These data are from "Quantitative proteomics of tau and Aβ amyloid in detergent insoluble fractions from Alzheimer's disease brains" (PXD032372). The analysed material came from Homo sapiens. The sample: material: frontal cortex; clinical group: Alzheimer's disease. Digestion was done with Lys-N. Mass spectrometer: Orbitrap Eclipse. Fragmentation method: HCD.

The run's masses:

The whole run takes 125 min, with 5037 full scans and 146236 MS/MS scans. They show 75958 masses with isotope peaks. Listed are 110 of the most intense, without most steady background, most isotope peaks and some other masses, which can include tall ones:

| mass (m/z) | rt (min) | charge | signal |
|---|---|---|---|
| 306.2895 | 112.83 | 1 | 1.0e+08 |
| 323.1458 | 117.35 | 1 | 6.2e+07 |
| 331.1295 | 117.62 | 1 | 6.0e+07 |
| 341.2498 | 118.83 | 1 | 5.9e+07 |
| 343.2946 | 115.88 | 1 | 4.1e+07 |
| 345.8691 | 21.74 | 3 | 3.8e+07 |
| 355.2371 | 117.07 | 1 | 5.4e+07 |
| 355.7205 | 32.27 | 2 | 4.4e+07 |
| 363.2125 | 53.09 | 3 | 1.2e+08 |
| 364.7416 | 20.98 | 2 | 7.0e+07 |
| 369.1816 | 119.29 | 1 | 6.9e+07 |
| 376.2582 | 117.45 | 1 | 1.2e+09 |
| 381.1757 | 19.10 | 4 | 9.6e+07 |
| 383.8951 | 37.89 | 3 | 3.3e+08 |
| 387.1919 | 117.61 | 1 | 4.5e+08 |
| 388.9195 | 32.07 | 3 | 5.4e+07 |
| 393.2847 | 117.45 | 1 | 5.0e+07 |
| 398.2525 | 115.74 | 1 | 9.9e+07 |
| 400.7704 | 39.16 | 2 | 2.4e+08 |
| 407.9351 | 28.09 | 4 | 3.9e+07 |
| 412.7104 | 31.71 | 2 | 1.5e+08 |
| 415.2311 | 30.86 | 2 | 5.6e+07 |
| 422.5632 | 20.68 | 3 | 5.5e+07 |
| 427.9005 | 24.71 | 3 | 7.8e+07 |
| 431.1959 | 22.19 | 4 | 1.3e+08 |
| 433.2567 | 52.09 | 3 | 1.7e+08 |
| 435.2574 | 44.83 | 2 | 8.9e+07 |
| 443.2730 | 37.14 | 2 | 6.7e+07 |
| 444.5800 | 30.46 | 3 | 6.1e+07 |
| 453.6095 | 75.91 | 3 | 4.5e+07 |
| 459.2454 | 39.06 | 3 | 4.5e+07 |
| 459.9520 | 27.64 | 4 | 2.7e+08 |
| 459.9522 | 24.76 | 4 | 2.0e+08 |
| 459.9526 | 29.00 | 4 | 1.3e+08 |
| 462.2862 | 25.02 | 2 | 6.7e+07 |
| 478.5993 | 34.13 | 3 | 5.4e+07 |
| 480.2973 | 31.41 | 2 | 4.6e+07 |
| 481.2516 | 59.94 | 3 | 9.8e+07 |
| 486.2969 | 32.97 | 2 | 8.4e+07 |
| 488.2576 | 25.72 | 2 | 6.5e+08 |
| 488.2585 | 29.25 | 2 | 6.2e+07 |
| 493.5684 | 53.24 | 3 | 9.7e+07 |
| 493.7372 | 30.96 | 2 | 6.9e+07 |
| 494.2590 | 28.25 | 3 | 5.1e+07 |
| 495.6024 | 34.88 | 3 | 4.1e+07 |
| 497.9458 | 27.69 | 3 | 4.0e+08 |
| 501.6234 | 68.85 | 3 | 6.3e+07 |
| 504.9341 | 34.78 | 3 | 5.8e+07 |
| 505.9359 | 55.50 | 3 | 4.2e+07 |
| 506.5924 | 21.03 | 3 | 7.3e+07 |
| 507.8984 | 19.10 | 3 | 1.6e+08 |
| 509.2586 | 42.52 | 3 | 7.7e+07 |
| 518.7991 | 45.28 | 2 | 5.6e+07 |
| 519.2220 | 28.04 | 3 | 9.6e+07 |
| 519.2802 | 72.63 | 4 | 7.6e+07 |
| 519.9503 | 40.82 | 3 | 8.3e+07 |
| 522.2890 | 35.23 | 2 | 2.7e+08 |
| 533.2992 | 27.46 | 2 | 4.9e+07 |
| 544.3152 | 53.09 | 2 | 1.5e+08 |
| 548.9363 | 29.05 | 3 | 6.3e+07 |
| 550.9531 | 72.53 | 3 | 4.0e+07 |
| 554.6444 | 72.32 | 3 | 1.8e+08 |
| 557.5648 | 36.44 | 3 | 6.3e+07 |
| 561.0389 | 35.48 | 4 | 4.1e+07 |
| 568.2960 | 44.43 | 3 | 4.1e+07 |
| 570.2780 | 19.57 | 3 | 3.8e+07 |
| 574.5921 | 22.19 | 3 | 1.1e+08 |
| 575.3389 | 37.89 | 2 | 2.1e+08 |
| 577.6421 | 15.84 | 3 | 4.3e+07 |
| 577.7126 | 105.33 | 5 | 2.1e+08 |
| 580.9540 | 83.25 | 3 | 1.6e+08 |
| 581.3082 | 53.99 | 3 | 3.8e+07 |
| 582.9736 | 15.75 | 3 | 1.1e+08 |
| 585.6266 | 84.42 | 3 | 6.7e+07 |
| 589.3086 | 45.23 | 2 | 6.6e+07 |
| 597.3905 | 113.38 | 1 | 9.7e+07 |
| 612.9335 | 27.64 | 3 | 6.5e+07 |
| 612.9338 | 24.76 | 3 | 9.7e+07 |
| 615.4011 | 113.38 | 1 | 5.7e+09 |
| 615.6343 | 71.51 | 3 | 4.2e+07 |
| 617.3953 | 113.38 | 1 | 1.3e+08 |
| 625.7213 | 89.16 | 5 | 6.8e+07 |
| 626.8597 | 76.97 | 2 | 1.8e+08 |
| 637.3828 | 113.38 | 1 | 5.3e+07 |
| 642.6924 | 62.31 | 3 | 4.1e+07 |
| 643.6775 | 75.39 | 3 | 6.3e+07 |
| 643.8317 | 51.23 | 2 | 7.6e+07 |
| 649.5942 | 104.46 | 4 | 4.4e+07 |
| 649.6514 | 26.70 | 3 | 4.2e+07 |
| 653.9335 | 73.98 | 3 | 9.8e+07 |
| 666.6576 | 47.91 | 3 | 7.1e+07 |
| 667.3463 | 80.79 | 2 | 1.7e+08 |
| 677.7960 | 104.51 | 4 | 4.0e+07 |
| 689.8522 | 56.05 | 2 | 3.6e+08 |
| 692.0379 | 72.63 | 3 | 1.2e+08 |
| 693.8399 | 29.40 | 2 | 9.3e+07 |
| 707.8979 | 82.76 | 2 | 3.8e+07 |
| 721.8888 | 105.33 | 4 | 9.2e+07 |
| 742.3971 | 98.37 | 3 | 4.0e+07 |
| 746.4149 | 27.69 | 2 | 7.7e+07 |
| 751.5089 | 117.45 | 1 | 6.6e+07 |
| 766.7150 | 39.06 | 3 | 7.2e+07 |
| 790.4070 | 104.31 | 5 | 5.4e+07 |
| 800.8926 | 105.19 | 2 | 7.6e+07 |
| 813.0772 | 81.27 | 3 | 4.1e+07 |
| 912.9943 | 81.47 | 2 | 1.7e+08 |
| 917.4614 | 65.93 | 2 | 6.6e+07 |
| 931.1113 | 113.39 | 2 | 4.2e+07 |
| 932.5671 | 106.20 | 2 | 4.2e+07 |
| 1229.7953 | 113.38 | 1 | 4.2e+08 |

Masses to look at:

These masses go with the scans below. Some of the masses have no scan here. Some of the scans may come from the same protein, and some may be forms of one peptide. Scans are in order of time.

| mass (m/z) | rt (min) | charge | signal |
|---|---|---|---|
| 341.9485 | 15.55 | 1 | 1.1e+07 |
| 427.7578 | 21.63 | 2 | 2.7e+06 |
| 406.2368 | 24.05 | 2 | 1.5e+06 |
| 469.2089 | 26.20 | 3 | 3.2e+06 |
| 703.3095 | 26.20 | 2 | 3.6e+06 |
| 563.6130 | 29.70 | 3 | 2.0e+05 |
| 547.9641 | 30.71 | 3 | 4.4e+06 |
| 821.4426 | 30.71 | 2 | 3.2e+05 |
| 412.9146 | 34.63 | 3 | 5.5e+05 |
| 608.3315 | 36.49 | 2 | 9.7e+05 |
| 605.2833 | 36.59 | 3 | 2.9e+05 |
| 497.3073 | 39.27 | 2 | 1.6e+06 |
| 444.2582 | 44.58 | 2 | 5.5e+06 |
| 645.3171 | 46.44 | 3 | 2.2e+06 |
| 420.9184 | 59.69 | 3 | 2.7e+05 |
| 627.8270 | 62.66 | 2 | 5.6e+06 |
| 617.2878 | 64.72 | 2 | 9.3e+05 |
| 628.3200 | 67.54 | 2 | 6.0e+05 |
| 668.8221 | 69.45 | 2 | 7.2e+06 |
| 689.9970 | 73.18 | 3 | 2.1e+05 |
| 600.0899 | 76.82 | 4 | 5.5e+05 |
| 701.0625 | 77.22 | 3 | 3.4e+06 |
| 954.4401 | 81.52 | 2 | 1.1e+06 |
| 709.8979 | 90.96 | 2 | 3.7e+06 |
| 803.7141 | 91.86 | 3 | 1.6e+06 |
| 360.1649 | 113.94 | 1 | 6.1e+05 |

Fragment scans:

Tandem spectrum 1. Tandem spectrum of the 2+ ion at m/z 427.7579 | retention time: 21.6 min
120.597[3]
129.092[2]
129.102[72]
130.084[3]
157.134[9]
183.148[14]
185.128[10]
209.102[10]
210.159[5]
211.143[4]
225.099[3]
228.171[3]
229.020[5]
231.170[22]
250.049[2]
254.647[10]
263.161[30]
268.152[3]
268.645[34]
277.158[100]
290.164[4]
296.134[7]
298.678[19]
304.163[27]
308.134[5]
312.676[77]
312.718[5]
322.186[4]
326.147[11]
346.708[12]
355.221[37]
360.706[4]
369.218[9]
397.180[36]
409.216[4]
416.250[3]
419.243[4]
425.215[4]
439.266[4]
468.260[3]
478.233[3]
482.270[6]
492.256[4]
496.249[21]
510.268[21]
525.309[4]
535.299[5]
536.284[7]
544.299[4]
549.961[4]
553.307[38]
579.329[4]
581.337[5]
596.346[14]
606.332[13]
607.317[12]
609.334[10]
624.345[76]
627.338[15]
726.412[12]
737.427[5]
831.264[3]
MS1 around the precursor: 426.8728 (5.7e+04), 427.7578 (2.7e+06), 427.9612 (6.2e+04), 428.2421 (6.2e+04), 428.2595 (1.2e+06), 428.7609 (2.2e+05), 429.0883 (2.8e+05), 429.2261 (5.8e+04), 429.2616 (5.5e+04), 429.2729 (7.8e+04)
Plausible peptides: {"KVTSHAIV": 0.99}
Ion assignments: 157.13 internal AI-CO; 185.13 internal AI; 209.10 internal HA; 210.16 b2-H2O; 211.14 b2-NH3; 225.10 internal SH; 228.17 b2; 231.17 y2; 254.65 y5-H2O++; 268.15 b5-H2O++; 268.65 b5-NH3++; 277.16 b5++; 296.13 internal SHA; 304.16 b6-NH3++; 308.13 internal TSH-H2O; 312.68 b6++; 322.19 internal HAI; 326.15 internal TSH; 360.71 b7-NH3++; 369.22 b7++; 397.18 internal TSHA; 409.22 internal SHAI; 416.25 b4; 419.24 p-NH3++; 425.22 internal VTSH; 439.27 y4; 525.31 a5; 535.30 b5-H2O; 536.28 b5-NH3; 553.31 b5; 596.35 a6; 606.33 b6-H2O; 607.32 b6-NH3; 609.33 y6-H2O; 624.35 b6; 627.34 y6; 726.41 y7; 737.43 b7

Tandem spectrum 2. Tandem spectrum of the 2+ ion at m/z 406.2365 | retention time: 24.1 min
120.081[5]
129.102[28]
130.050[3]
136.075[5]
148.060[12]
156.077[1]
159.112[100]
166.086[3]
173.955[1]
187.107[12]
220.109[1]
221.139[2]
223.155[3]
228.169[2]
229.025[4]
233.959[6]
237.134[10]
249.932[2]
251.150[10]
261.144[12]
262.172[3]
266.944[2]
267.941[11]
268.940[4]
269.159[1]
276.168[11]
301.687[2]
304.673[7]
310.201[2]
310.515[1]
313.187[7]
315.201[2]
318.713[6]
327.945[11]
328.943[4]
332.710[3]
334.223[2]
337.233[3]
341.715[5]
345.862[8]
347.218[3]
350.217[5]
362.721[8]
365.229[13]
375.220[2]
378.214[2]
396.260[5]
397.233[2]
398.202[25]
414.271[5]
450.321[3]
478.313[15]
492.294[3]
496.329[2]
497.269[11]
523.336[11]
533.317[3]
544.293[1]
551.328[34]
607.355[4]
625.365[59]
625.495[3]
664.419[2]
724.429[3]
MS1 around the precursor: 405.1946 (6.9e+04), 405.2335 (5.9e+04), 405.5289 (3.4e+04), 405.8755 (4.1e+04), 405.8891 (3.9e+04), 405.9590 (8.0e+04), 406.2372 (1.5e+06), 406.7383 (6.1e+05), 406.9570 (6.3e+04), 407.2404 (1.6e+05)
Plausible peptides: {"SVKVHLE": 0.99}
Ion assignments: 130.05 y1-H2O; 148.06 y1; 159.11 a2; 187.11 b2; 223.16 internal HL-CO; 228.17 internal VK; 237.13 internal VH; 251.15 internal HL; 261.14 y2; 276.17 b5++; 304.67 y5-NH3++; 313.19 y5++; 315.20 b3; 332.71 b6++; 350.22 internal VHL; 362.72 y6++; 365.23 internal KVH; 396.26 b4-H2O; 397.23 p-H2O++; 398.20 y3; 414.27 b4; 478.31 internal KVHL; 497.27 y4; 523.34 a5; 533.32 b5-H2O; 551.33 b5; 607.36 y5-H2O; 625.37 y5; 724.43 y6

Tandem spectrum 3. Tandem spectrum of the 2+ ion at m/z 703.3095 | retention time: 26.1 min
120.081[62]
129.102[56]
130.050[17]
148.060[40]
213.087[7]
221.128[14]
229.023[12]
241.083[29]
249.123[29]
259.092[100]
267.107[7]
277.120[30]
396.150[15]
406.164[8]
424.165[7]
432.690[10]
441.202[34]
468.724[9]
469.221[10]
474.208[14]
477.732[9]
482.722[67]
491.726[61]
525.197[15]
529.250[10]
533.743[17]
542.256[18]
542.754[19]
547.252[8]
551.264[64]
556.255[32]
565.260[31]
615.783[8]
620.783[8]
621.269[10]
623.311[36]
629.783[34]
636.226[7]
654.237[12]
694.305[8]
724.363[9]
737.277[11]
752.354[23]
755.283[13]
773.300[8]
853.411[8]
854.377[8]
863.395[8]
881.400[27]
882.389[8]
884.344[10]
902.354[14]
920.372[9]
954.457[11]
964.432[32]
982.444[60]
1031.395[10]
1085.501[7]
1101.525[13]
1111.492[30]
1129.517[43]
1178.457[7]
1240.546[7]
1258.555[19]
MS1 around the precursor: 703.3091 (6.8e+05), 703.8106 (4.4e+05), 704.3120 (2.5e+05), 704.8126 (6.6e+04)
Plausible peptides: {"KVEEHEETFEE": 0.99}
Ion assignments: 120.08 immonium F; 130.05 y1-H2O; 148.06 y1; 221.13 internal TF-CO; 249.12 internal TF; 259.09 y2-H2O; 267.11 internal EH; 277.12 internal FE; 396.15 internal EEH; 406.16 y3-H2O; 424.17 y3; 432.69 b7-NH3++; 441.20 b7++; 469.22 b4-NH3; 482.72 b8-H2O++; 491.73 b8++; 525.20 y8++; 556.26 b9-H2O++; 565.26 b9++; 620.78 b10-H2O++; 621.27 b10-NH3++; 623.31 b5; 629.78 b10++; 694.31 p-H2O++; 724.36 a6; 752.35 b6; 863.40 b7-H2O; 881.40 b7; 902.35 y7-H2O; 920.37 y7; 964.43 b8-H2O; 982.44 b8; 1031.40 y8-H2O; 1101.53 a9; 1111.49 b9-H2O; 1129.52 b9; 1178.46 y9; 1240.55 b10-H2O; 1258.56 b10

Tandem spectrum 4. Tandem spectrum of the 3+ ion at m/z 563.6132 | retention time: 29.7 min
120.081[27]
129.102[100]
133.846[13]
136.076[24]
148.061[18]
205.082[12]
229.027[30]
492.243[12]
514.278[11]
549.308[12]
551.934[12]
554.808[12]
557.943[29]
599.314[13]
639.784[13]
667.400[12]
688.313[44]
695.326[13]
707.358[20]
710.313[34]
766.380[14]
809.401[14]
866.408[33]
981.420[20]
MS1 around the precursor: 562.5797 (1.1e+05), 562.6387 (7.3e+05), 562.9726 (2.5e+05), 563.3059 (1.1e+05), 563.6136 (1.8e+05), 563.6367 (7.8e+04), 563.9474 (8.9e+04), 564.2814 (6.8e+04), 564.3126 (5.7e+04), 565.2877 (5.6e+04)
Plausible peptides: {"KGKPPEADGVDRSFGE": 0.90}
Ion assignments: 120.08 immonium F; 148.06 y1; 205.08 y2; 557.94 p-NH3+++; 639.78 y12++; 688.31 y13++; 710.31 y6; 866.41 y8; 981.42 y9

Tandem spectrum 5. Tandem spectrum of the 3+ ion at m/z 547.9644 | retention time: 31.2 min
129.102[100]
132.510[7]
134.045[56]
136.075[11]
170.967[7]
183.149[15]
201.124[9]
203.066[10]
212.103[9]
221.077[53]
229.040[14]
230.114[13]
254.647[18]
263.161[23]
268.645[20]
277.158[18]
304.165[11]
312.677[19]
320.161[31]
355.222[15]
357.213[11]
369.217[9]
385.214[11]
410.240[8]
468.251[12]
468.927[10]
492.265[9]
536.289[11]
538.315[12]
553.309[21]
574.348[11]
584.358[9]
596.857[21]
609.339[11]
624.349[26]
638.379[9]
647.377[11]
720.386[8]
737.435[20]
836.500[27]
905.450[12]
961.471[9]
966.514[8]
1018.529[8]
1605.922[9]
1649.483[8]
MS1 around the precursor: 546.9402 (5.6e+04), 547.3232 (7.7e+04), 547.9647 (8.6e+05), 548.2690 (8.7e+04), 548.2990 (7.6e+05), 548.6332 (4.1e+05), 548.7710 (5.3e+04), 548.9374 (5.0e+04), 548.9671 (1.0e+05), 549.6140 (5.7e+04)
Compared with scan 1, this peptide measures about 787.37 Da heavier. Shared peaks include scan 1's b5, b5++, b6, b6++, b7 and b7++. Moved by the same mass: that scan's y2 to 1018.53 (y9 here).
Plausible peptides: {"KVTSHAIVKEVTQSD": 0.99}
Ion assignments: 134.05 y1; 201.12 internal VT; 203.07 y2-H2O; 212.10 internal TQ-H2O; 221.08 y2; 230.11 internal TQ; 268.65 b5-NH3++; 277.16 b5++; 304.17 b6-NH3++; 312.68 b6++; 357.21 internal VKE; 369.22 b7++; 410.24 b8-NH3++; 536.29 b5-NH3; 538.32 b10-H2O++; 553.31 b5; 596.86 b11++; 624.35 b6; 638.38 b12-H2O++; 647.38 b12++; 737.44 b7; 836.50 b8; 905.45 y8; 1018.53 y9

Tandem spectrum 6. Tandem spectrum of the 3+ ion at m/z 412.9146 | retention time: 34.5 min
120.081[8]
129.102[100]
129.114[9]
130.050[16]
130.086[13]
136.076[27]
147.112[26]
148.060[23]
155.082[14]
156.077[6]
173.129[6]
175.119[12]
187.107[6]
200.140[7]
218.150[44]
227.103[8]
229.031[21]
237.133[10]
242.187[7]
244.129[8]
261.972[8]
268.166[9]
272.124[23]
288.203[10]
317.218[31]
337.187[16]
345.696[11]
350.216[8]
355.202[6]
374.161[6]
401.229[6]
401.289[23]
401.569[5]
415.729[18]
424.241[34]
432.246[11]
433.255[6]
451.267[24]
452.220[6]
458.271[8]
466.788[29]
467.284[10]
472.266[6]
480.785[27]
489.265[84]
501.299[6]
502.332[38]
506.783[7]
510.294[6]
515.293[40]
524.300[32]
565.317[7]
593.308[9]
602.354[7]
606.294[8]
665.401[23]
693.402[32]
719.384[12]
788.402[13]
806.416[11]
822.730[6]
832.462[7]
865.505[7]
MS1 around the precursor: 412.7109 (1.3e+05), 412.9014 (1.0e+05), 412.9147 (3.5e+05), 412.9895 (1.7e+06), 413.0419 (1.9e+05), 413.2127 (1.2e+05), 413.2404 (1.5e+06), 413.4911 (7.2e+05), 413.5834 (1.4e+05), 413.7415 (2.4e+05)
Plausible peptides: {"KDKVTYTLLR": 0.99}
Ion assignments: 129.11 immonium R; 136.08 immonium Y; 175.12 y1; 227.10 b2-NH3; 244.13 b2; 288.20 y2; 355.20 b3-NH3; 401.29 y3; 433.26 y7++; 502.33 y4; 665.40 y5; 865.51 y7
Probably mixed in: KIKGEHPGLSIGDVAK (4+), giving 147.11 y1; 218.15 y2; 242.19 b2; 317.22 y3; 432.25 y4; 489.27 y5; 602.35 y6; 693.40 b6

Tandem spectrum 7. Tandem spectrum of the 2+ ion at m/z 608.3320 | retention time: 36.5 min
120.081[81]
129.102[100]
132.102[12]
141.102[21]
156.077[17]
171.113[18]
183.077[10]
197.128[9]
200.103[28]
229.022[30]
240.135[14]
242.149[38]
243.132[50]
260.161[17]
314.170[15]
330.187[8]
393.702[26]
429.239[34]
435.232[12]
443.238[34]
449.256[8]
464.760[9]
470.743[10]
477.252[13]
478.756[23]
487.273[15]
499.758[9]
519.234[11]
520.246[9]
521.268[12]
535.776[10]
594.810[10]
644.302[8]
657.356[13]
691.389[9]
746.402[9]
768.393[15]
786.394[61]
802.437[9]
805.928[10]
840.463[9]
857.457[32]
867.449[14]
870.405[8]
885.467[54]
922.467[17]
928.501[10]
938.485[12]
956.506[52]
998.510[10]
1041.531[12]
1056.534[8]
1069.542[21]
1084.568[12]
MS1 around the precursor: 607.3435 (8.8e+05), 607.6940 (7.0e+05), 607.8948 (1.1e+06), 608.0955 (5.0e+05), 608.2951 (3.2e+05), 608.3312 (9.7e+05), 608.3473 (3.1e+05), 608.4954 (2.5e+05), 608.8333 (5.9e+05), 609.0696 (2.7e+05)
Plausible peptides: {"KQEEEKLAQL": 0.75}
Ion assignments: 132.10 y1; 240.14 b2-NH3; 242.15 y2-H2O; 243.13 y2-NH3; 260.16 y2; 314.17 y3-NH3; 443.24 b7++; 478.76 b8++; 535.78 y9-NH3++; 885.47 b7; 956.51 b8; 1084.57 b9

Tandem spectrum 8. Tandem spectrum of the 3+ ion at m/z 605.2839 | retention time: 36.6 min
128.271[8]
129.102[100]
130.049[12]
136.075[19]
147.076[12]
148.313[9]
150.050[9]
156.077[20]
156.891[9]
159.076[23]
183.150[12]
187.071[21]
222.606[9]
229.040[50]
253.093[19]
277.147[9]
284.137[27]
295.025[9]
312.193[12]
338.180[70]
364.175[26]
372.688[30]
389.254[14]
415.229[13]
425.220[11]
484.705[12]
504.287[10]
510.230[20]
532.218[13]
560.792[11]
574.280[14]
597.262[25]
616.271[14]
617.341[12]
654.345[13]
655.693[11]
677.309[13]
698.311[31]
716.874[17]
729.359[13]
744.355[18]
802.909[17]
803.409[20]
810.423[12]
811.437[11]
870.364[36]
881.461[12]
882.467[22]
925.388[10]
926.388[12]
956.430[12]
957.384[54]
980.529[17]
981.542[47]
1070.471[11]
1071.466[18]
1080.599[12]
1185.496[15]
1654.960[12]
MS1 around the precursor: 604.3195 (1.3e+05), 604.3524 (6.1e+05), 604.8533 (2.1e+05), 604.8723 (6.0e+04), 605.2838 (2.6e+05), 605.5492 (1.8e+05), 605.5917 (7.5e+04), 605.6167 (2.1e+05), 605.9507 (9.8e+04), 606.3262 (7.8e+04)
Plausible peptides: {"KSLYHDISGDTSGDYR": 0.99}
Ion assignments: 136.08 immonium Y; 312.19 b3-NH3; 338.18 y2; 364.18 b6-NH3++; 372.69 b6++; 510.23 y4; 597.26 y5; 698.31 y6; 744.36 b6; 870.36 y8; 957.38 y9; 1070.47 y10; 1185.50 y11

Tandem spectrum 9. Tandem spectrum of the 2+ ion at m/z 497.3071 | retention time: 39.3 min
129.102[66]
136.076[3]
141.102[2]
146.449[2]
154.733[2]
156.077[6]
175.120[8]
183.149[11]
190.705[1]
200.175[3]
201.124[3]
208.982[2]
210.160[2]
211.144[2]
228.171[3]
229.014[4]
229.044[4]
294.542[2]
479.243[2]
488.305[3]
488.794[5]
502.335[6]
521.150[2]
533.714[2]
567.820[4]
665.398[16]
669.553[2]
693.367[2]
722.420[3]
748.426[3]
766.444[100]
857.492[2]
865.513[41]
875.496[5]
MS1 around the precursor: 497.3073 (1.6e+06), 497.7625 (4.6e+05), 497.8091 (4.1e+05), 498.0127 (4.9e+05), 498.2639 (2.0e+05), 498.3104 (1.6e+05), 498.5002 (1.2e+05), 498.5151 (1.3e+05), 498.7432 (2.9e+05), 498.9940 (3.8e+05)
Against scan 6, this peptide measures about 243.12 Da lighter. The peaks in common include scan 6's y1, y4, y5 and y7.
Plausible peptides: {"KVTYTLLR": 0.99}
Ion assignments: 136.08 immonium Y; 175.12 y1; 200.18 a2; 201.12 internal VT; 210.16 b2-H2O; 211.14 b2-NH3; 228.17 b2; 488.31 p-H2O++; 488.79 p-NH3++; 502.34 y4; 665.40 y5; 766.44 y6; 865.51 y7

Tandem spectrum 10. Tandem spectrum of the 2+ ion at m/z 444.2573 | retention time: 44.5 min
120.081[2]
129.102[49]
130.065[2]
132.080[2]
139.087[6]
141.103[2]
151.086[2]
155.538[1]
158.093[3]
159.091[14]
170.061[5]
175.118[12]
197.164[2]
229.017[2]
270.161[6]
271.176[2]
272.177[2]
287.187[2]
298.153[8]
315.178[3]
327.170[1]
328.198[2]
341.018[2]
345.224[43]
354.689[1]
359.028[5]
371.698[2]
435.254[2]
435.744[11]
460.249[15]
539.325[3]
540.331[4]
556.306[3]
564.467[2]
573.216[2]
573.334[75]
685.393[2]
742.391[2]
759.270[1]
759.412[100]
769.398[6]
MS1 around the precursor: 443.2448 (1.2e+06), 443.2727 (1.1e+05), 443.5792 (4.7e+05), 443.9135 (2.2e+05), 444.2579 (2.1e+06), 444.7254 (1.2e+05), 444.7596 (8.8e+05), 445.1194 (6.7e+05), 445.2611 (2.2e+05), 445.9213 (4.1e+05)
Plausible peptides: {"KWLDGIR": 0.95}
Ion assignments: 158.09 y1-NH3; 159.09 immonium W; 175.12 y1; 271.18 y2-NH3; 287.19 a2; 298.15 b2-NH3; 315.18 b2; 328.20 y3-NH3; 345.22 y3; 371.70 y6-NH3++; 435.25 p-H2O++; 435.74 p-NH3++; 460.25 y4; 556.31 y5-NH3; 573.33 y5; 742.39 y6-NH3; 759.41 y6

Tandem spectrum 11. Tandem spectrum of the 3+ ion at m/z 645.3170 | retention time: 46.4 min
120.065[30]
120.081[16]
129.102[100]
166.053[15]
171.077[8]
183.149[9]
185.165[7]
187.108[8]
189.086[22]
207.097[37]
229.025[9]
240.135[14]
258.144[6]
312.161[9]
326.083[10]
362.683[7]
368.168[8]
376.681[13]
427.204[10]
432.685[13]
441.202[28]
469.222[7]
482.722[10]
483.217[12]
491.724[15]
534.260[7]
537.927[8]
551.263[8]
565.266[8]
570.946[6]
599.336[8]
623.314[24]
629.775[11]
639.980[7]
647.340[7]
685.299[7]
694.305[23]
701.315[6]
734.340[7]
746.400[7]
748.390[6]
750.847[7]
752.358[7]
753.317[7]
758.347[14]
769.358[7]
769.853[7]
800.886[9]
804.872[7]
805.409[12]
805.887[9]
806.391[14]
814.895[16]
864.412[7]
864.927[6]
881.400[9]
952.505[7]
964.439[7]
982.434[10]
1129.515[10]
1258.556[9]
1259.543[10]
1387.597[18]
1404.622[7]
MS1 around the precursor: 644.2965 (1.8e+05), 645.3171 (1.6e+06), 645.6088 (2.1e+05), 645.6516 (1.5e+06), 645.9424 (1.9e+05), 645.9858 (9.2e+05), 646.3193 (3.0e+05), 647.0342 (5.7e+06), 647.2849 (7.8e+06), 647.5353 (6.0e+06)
Compared with scan 3, this peptide measures about 528.32 Da heavier. Recurring here: that scan's b7, b7++, b8, b8++, b9, b9++, b10 and b10++. Shifted by that mass: that scan's y3 to 952.51 (y8 here).
Plausible peptides: {"KVEEHEETFEEKLVST": 0.98}
Ion assignments: 120.07 y1; 120.08 immonium F; 187.11 internal VS; 189.09 y2-H2O; 207.10 y2; 240.14 internal EK-H2O; 258.14 internal EK; 312.16 b5++; 368.17 b6-NH3++; 376.68 b6++; 432.69 b7-NH3++; 441.20 b7++; 469.22 b4-NH3; 482.72 b8-H2O++; 483.22 b8-NH3++; 491.72 b8++; 565.27 b9++; 623.31 b5; 629.78 b10++; 685.30 b11-H2O++; 694.31 b11++; 734.34 b6-H2O; 752.36 b6; 758.35 b12++; 805.89 b13-H2O++; 806.39 b13-NH3++; 814.90 b13++; 881.40 b7; 952.51 y8; 964.44 b8-H2O; 982.43 b8; 1129.52 b9; 1258.56 b10; 1387.60 b11

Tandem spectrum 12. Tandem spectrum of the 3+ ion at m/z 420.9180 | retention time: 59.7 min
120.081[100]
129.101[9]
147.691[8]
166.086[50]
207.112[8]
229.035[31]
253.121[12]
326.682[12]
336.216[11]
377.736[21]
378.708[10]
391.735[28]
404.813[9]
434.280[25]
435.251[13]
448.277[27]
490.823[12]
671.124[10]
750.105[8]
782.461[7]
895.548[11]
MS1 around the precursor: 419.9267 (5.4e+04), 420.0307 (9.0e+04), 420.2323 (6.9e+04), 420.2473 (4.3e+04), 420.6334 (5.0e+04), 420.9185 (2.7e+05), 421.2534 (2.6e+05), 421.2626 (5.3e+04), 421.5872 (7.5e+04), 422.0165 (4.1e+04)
Plausible peptides: {"KQRQQILLSF": 0.90}
Ion assignments: 120.08 b2-H2O++; 166.09 y1; 253.12 y2; 326.68 b5-NH3++; 391.74 b6++; 448.28 b7++; 782.46 b6; 895.55 b7

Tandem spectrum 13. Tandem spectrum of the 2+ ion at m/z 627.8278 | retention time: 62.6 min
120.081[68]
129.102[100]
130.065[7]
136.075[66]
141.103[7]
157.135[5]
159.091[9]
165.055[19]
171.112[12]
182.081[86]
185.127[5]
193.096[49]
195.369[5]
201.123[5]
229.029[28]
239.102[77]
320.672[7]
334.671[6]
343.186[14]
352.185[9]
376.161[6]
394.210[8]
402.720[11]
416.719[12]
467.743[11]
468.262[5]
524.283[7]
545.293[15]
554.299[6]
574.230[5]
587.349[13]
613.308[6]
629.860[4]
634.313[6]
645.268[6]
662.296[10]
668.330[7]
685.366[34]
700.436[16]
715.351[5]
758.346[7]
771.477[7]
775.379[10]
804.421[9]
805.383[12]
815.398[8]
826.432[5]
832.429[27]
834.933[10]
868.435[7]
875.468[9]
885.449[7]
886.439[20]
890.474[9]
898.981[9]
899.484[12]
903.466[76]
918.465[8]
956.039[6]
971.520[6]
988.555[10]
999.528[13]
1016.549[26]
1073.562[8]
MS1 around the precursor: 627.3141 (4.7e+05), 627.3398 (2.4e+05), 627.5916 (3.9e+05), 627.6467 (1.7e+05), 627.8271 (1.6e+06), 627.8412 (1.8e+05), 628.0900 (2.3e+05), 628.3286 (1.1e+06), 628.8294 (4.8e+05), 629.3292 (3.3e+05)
Plausible peptides: {"KLSQNNFALGY": 0.99}
Ion assignments: 120.08 immonium F; 136.08 immonium Y; 157.14 internal AL-CO; 171.11 internal LG; 182.08 y1; 185.13 internal AL; 201.12 internal LS; 239.10 y2; 334.67 b6-NH3++; 343.19 b6++; 352.19 y3; 376.16 internal NNF; 416.72 b7++; 554.30 b5-NH3; 668.33 b6-NH3; 685.37 b6; 815.40 b7-NH3; 832.43 b7; 875.47 a8; 885.45 b8-H2O; 886.44 b8-NH3; 903.47 b8; 988.56 a9; 999.53 b9-NH3; 1016.55 b9; 1073.56 b10

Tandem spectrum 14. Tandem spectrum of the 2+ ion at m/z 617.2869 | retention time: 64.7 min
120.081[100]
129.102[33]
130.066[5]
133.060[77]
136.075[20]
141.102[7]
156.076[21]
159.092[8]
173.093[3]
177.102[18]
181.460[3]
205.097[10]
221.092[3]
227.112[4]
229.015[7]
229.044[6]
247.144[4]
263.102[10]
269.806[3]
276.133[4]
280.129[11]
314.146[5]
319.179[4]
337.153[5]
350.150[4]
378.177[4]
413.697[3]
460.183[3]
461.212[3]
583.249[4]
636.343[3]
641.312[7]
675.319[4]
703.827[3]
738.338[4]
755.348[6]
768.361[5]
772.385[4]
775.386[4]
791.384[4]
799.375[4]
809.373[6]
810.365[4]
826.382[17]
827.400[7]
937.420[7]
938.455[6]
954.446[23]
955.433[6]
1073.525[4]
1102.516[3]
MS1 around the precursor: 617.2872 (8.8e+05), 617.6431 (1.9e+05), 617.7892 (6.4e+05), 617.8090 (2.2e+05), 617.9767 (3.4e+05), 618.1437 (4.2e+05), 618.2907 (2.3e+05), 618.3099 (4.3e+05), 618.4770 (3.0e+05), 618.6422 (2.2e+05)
Plausible peptides: {"KWYYNAAGFN": 0.99}
Ion assignments: 120.08 immonium F; 133.06 y1; 136.08 immonium Y; 159.09 immonium W; 177.10 internal GF-CO; 205.10 internal GF; 263.10 y2-NH3; 276.13 internal AGF; 280.13 y2; 314.15 internal NAAG; 337.15 y3; 350.15 internal WY; 378.18 b5++; 413.70 b6++; 461.21 b3-NH3; 641.31 b4; 755.35 b5; 826.38 b6; 937.42 b8-NH3; 954.45 b8

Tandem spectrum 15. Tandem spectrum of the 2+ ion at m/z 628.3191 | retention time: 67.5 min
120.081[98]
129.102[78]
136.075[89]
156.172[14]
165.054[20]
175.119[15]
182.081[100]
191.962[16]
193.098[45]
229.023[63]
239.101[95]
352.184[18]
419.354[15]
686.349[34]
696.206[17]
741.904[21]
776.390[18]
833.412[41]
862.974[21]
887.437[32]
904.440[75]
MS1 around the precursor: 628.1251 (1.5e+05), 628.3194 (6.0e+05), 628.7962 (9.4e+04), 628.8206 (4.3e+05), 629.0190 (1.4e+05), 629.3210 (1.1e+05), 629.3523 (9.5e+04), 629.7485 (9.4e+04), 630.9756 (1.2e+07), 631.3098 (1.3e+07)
Plausible peptides: {"KLSQNN[Deamidated]FALGY": 0.45, "KLSQN[Deamidated]NFALGY": 0.40, "KLSQ[Deamidated]NNFALGY": 0.10}
Too few site-determining ions to place the modification firmly.
Ion assignments under the best match: 120.08 immonium F; 136.08 immonium Y; 182.08 y1; 239.10 y2; 352.18 y3; 686.35 b6; 833.41 b7; 887.44 b8-NH3; 904.44 b8

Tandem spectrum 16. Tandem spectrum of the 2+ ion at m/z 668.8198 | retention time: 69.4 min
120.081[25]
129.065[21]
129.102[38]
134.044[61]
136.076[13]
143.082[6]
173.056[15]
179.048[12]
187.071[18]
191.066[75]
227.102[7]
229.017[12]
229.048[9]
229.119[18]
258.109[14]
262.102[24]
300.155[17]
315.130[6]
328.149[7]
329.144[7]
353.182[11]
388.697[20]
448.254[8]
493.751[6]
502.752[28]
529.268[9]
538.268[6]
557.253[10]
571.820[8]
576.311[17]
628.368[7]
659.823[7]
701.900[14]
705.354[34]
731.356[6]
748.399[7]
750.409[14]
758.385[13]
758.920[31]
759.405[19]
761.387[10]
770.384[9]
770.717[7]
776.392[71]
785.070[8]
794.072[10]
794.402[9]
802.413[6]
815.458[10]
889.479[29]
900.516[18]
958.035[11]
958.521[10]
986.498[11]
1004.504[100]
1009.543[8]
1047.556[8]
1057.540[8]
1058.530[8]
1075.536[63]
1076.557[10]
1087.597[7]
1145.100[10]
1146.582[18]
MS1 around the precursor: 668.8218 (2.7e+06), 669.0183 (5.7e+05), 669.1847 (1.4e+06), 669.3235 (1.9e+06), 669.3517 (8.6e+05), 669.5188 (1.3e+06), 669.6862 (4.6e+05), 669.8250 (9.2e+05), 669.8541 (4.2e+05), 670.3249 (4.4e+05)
Plausible peptides: {"KTAFQEALDAAGD": 0.99}
Ion assignments: 120.08 immonium F; 129.07 internal AG; 134.04 y1; 143.08 internal AA; 173.06 y2-H2O; 187.07 internal DA; 191.07 y2; 229.12 internal LD; 258.11 internal QE; 262.10 y3; 300.16 internal ALD; 315.13 y4-H2O; 329.14 internal QEA; 353.18 b6++; 388.70 b7++; 448.25 b4; 493.75 b9-H2O++; 502.75 b9++; 529.27 b10-H2O++; 538.27 b10++; 576.31 b5; 659.82 p-H2O++; 705.35 b6; 748.40 a7; 758.39 b7-H2O; 776.39 b7; 889.48 b8; 986.50 b9-H2O; 1004.50 b9; 1057.54 b10-H2O; 1075.54 b10; 1146.58 b11

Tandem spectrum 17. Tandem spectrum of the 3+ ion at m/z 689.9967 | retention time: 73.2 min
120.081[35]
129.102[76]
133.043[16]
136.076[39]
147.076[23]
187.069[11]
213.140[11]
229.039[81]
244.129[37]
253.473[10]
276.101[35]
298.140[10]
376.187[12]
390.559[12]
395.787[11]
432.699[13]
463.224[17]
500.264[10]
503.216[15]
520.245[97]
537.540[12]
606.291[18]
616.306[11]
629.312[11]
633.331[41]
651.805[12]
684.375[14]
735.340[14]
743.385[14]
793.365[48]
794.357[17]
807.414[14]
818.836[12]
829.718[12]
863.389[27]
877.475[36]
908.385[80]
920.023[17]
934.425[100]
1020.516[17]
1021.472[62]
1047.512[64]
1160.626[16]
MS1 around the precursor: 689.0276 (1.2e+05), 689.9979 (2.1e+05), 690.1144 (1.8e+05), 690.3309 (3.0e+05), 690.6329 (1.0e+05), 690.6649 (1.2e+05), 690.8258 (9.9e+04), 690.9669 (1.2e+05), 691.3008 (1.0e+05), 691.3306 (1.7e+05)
Plausible peptides: {"KGFGTDEQAIIDC[Carbamidomethyl]LGSRSN": 0.99}
Ion assignments: 120.08 immonium F; 133.04 immonium C(cam); 376.19 y3; 463.22 y4; 503.22 y5-NH3; 520.25 y5; 606.29 b6; 616.31 y6-NH3; 629.31 b12-H2O++; 633.33 y6; 735.34 b7; 793.37 y7; 863.39 b8; 908.39 y8; 934.43 b9; 1021.47 y9; 1047.51 b10

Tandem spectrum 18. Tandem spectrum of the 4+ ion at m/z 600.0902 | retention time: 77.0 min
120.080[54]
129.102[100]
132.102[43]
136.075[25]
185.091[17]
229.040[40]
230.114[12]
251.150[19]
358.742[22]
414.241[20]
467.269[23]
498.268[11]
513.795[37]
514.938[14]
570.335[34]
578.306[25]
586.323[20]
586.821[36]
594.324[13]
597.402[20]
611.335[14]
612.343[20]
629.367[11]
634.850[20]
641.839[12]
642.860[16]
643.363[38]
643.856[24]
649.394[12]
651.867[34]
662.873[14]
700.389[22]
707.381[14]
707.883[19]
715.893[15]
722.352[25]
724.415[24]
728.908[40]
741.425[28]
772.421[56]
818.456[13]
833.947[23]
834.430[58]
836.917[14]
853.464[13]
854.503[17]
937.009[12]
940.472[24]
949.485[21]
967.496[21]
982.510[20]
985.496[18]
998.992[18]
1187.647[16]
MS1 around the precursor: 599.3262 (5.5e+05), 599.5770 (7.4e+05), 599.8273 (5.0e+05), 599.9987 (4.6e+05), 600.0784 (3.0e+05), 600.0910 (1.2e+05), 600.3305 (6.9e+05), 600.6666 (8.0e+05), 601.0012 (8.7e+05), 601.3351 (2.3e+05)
Plausible peptides: {"KRVIEDLSGPYIWVPARERL": 0.90}
Ion assignments: 132.10 y1; 136.08 immonium Y; 467.27 y11+++; 513.80 y8++; 570.34 y9++; 642.86 y10-H2O++; 643.36 y10-NH3++; 651.87 y10++; 700.39 y11++; 724.42 y6-NH3; 728.91 y12++; 741.43 b6; 772.42 y13++; 854.50 b7

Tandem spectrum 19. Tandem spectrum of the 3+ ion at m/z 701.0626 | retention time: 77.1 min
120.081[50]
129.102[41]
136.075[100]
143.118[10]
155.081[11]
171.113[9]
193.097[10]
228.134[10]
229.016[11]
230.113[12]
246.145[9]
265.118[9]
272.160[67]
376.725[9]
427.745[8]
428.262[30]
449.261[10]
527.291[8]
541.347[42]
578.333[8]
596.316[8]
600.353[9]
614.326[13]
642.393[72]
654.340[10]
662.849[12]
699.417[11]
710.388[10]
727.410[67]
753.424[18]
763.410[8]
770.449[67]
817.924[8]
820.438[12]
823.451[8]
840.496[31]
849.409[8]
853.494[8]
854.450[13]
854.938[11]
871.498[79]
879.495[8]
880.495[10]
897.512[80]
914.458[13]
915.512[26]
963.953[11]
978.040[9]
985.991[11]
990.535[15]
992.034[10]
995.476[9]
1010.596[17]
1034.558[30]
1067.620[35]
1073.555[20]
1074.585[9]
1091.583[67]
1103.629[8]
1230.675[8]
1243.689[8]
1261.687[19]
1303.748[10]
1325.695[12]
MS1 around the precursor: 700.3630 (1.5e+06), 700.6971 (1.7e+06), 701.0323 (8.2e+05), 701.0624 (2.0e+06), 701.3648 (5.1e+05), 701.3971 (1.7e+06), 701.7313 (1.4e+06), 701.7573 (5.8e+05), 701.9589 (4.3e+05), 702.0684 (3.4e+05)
Plausible peptides: {"KVNNASLIGLGYTQTLRPGV": 0.99}
Ion assignments: 136.08 immonium Y; 143.12 internal IG-CO; 155.08 internal PG; 171.11 internal IG; 228.13 internal GLG; 230.11 internal TQ; 265.12 internal YT; 272.16 y3; 376.73 y7-H2O++; 427.75 y8-NH3++; 428.26 y4; 449.26 b9++; 527.29 b5; 541.35 y5; 596.32 b6-H2O; 614.33 b6; 642.39 y6; 699.42 a7; 710.39 b7-NH3; 727.41 b7; 753.42 y7-NH3; 770.45 y7; 840.50 b8; 853.49 y8-H2O; 871.50 y8; 879.50 b9-H2O; 880.50 y17++; 897.51 b9; 915.51 b17++; 978.04 y19-H2O++; 1010.60 b10; 1034.56 y9; 1067.62 b11; 1091.58 y10; 1230.68 b12; 1243.69 y12-H2O; 1261.69 y12

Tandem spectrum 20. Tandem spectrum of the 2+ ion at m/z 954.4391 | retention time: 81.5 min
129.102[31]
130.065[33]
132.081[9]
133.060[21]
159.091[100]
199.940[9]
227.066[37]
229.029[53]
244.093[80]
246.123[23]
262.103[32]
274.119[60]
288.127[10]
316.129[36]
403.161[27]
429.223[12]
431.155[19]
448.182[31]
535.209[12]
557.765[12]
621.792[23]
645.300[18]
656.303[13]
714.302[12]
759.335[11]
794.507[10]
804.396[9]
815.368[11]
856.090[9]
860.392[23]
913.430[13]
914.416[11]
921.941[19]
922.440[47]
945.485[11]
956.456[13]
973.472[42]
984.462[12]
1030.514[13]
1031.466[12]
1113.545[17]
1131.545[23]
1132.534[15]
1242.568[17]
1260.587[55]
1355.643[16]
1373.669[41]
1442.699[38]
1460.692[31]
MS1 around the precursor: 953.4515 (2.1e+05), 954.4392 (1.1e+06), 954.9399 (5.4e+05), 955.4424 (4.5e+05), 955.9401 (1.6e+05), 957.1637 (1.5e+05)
Plausible peptides: {"KWNTDNTLGTEISWEN": 0.99}
Ion assignments: 133.06 y1; 159.09 immonium W; 244.09 y2-H2O; 246.12 internal SW-CO; 262.10 y2; 274.12 internal SW; 316.13 internal WE; 403.16 internal SWE; 429.22 b3; 431.16 y3-NH3; 448.18 y3; 535.21 y4; 557.77 b10-NH3++; 621.79 b11-H2O++; 645.30 b5; 759.34 b6; 815.37 b14-NH3++; 860.39 b7; 956.46 b8-NH3; 973.47 b8; 1031.47 y9-NH3; 1113.55 b10-H2O; 1131.55 b10; 1132.53 y10-NH3; 1242.57 b11-H2O; 1260.59 b11; 1355.64 b12-H2O; 1373.67 b12; 1442.70 b13-H2O; 1460.69 b13

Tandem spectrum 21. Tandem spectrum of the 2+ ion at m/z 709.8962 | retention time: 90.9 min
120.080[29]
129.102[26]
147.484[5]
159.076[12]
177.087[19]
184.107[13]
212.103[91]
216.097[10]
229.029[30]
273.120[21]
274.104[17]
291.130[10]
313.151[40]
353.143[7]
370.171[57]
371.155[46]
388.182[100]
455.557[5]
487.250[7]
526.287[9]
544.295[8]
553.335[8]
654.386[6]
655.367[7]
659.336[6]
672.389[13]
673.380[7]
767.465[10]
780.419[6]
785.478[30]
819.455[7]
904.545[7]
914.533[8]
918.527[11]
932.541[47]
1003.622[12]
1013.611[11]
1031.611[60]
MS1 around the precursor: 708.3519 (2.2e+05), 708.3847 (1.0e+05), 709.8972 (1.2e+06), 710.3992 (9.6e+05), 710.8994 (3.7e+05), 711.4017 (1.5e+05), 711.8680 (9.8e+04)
Plausible peptides: {"KLTLDTIFVPNTG": 0.99}
Ion assignments: 120.08 immonium F; 159.08 y2-H2O; 177.09 y2; 184.11 internal PN-CO; 212.10 internal PN; 216.10 internal NT; 273.12 y3-H2O; 274.10 y3-NH3; 291.13 y3; 313.15 internal PNT; 370.17 y4-H2O; 371.16 y4-NH3; 388.18 y4; 487.25 y5; 553.34 b5-H2O; 654.39 b6-H2O; 655.37 b6-NH3; 672.39 b6; 767.47 b7-H2O; 785.48 b7; 904.55 a8; 914.53 b8-H2O; 932.54 b8; 1003.62 a9; 1013.61 b9-H2O; 1031.61 b9

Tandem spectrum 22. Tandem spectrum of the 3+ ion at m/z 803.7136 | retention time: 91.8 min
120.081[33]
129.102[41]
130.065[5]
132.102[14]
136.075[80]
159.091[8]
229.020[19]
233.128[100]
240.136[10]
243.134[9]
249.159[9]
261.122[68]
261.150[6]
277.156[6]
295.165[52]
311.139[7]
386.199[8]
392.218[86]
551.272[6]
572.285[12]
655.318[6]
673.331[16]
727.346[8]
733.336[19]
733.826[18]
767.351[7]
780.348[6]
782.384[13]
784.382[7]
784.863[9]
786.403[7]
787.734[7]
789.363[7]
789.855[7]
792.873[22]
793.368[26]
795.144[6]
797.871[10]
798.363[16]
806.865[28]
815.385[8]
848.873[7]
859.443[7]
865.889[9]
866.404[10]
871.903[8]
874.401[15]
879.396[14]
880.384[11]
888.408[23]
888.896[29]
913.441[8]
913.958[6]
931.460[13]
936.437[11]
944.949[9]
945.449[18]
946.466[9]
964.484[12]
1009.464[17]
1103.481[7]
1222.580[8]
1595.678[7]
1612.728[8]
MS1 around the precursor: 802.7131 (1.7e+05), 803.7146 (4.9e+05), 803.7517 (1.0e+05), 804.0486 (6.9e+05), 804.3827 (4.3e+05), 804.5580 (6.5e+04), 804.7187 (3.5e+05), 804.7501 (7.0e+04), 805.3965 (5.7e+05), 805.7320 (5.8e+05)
Plausible peptides: {"KEQWTKYEEENFYLEPYL": 0.99}
Ion assignments: 120.08 immonium F; 132.10 y1; 136.08 immonium Y; 159.09 immonium W; 233.13 internal PY-CO; 240.14 b2-H2O; 243.13 internal LE; 261.12 internal PY; 277.16 y2-H2O; 295.17 y2; 311.14 internal FY; 386.20 b3; 392.22 y3; 572.29 b4; 655.32 b5-H2O; 673.33 b5; 733.34 b11++; 797.87 b12-H2O++; 798.36 b12-NH3++; 806.87 b12++; 879.40 b13-H2O++; 888.41 b13++; 936.44 b14-NH3++; 944.95 b14++; 945.45 b14++ M+1; 946.47 b7-H2O; 964.48 b7; 1009.46 b15++; 1222.58 b9; 1595.68 b12-NH3; 1612.73 b12

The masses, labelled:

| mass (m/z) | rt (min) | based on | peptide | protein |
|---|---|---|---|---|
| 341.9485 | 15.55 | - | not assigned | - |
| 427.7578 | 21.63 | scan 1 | KVTSHAIV | NEFM |
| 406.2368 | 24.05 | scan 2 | SVKVHLE | NEFM |
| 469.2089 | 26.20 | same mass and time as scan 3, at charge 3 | KVEEHEETFEE | NEFM |
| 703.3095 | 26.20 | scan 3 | KVEEHEETFEE | NEFM |
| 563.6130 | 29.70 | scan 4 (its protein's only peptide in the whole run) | KGKPPEADGVDRSFGE | TJP1 (rests on one peptide) |
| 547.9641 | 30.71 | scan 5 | KVTSHAIVKEVTQSD | NEFM |
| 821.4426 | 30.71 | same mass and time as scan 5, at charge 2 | KVTSHAIVKEVTQSD | NEFM |
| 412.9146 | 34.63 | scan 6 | KDKVTYTLLR | SLC4A4 |
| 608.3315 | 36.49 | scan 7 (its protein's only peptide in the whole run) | KQEEEKLAQL (uncertain) | CCDC191, if the peptide is right (rests on one peptide) |
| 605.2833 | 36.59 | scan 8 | KSLYHDISGDTSGDYR | ANXA11 |
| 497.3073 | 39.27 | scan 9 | KVTYTLLR | SLC4A4 |
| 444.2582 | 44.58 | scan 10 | KWLDGIR | UQCRB |
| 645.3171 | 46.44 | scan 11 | KVEEHEETFEEKLVST | NEFM |
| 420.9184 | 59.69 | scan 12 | KQRQQILLSF | ANXA11 |
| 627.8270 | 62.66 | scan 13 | KLSQNNFALGY | VDAC3 |
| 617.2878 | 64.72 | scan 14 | KWYYNAAGFN | UQCRB |
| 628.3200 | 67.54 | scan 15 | KLSQNN[Deamidated]FALGY (site uncertain) | VDAC3 |
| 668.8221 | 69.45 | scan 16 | KTAFQEALDAAGD | TXN |
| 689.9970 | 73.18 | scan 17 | KGFGTDEQAIIDC[Carbamidomethyl]LGSRSN | ANXA11 |
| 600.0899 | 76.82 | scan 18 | KRVIEDLSGPYIWVPARERL | DLG4 |
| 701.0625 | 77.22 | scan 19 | KVNNASLIGLGYTQTLRPGV | VDAC3 |
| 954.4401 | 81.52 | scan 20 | KWNTDNTLGTEISWEN | VDAC3 |
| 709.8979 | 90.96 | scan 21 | KLTLDTIFVPNTG | VDAC3 |
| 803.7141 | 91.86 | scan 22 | KEQWTKYEEENFYLEPYL | UQCRB |
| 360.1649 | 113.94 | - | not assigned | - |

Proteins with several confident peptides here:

- Scans 1, 2, 3, 5 and 11: 5 peptides of Neurofilament medium polypeptide (NEFM, P07197). These scans cover residues 752-758, 882-897 and 902-916 of its 916 residues.
- Scans 6 and 9: 2 peptides of Electrogenic sodium bicarbonate cotransporter 1 (SLC4A4, Q9Y6R1). These scans cover residues 201-210 of its 1079 residues.
- Scans 8, 12 and 17: 3 peptides of Annexin A11 (ANXA11, P50995). These scans cover residues 214-242 and 479-494 of its 505 residues.
- Scans 10, 14 and 22: 3 peptides of Cytochrome b-c1 complex subunit 7 (UQCRB, P14927). These scans cover residues 12-28 and 78-95 of its 111 residues.
- Scans 13, 15, 19, 20 and 21: 4 peptides of Non-selective voltage-gated ion channel VDAC3 (VDAC3, Q9Y277). These scans cover residues 74-89, 96-108, 163-173 and 236-255 of its 283 residues.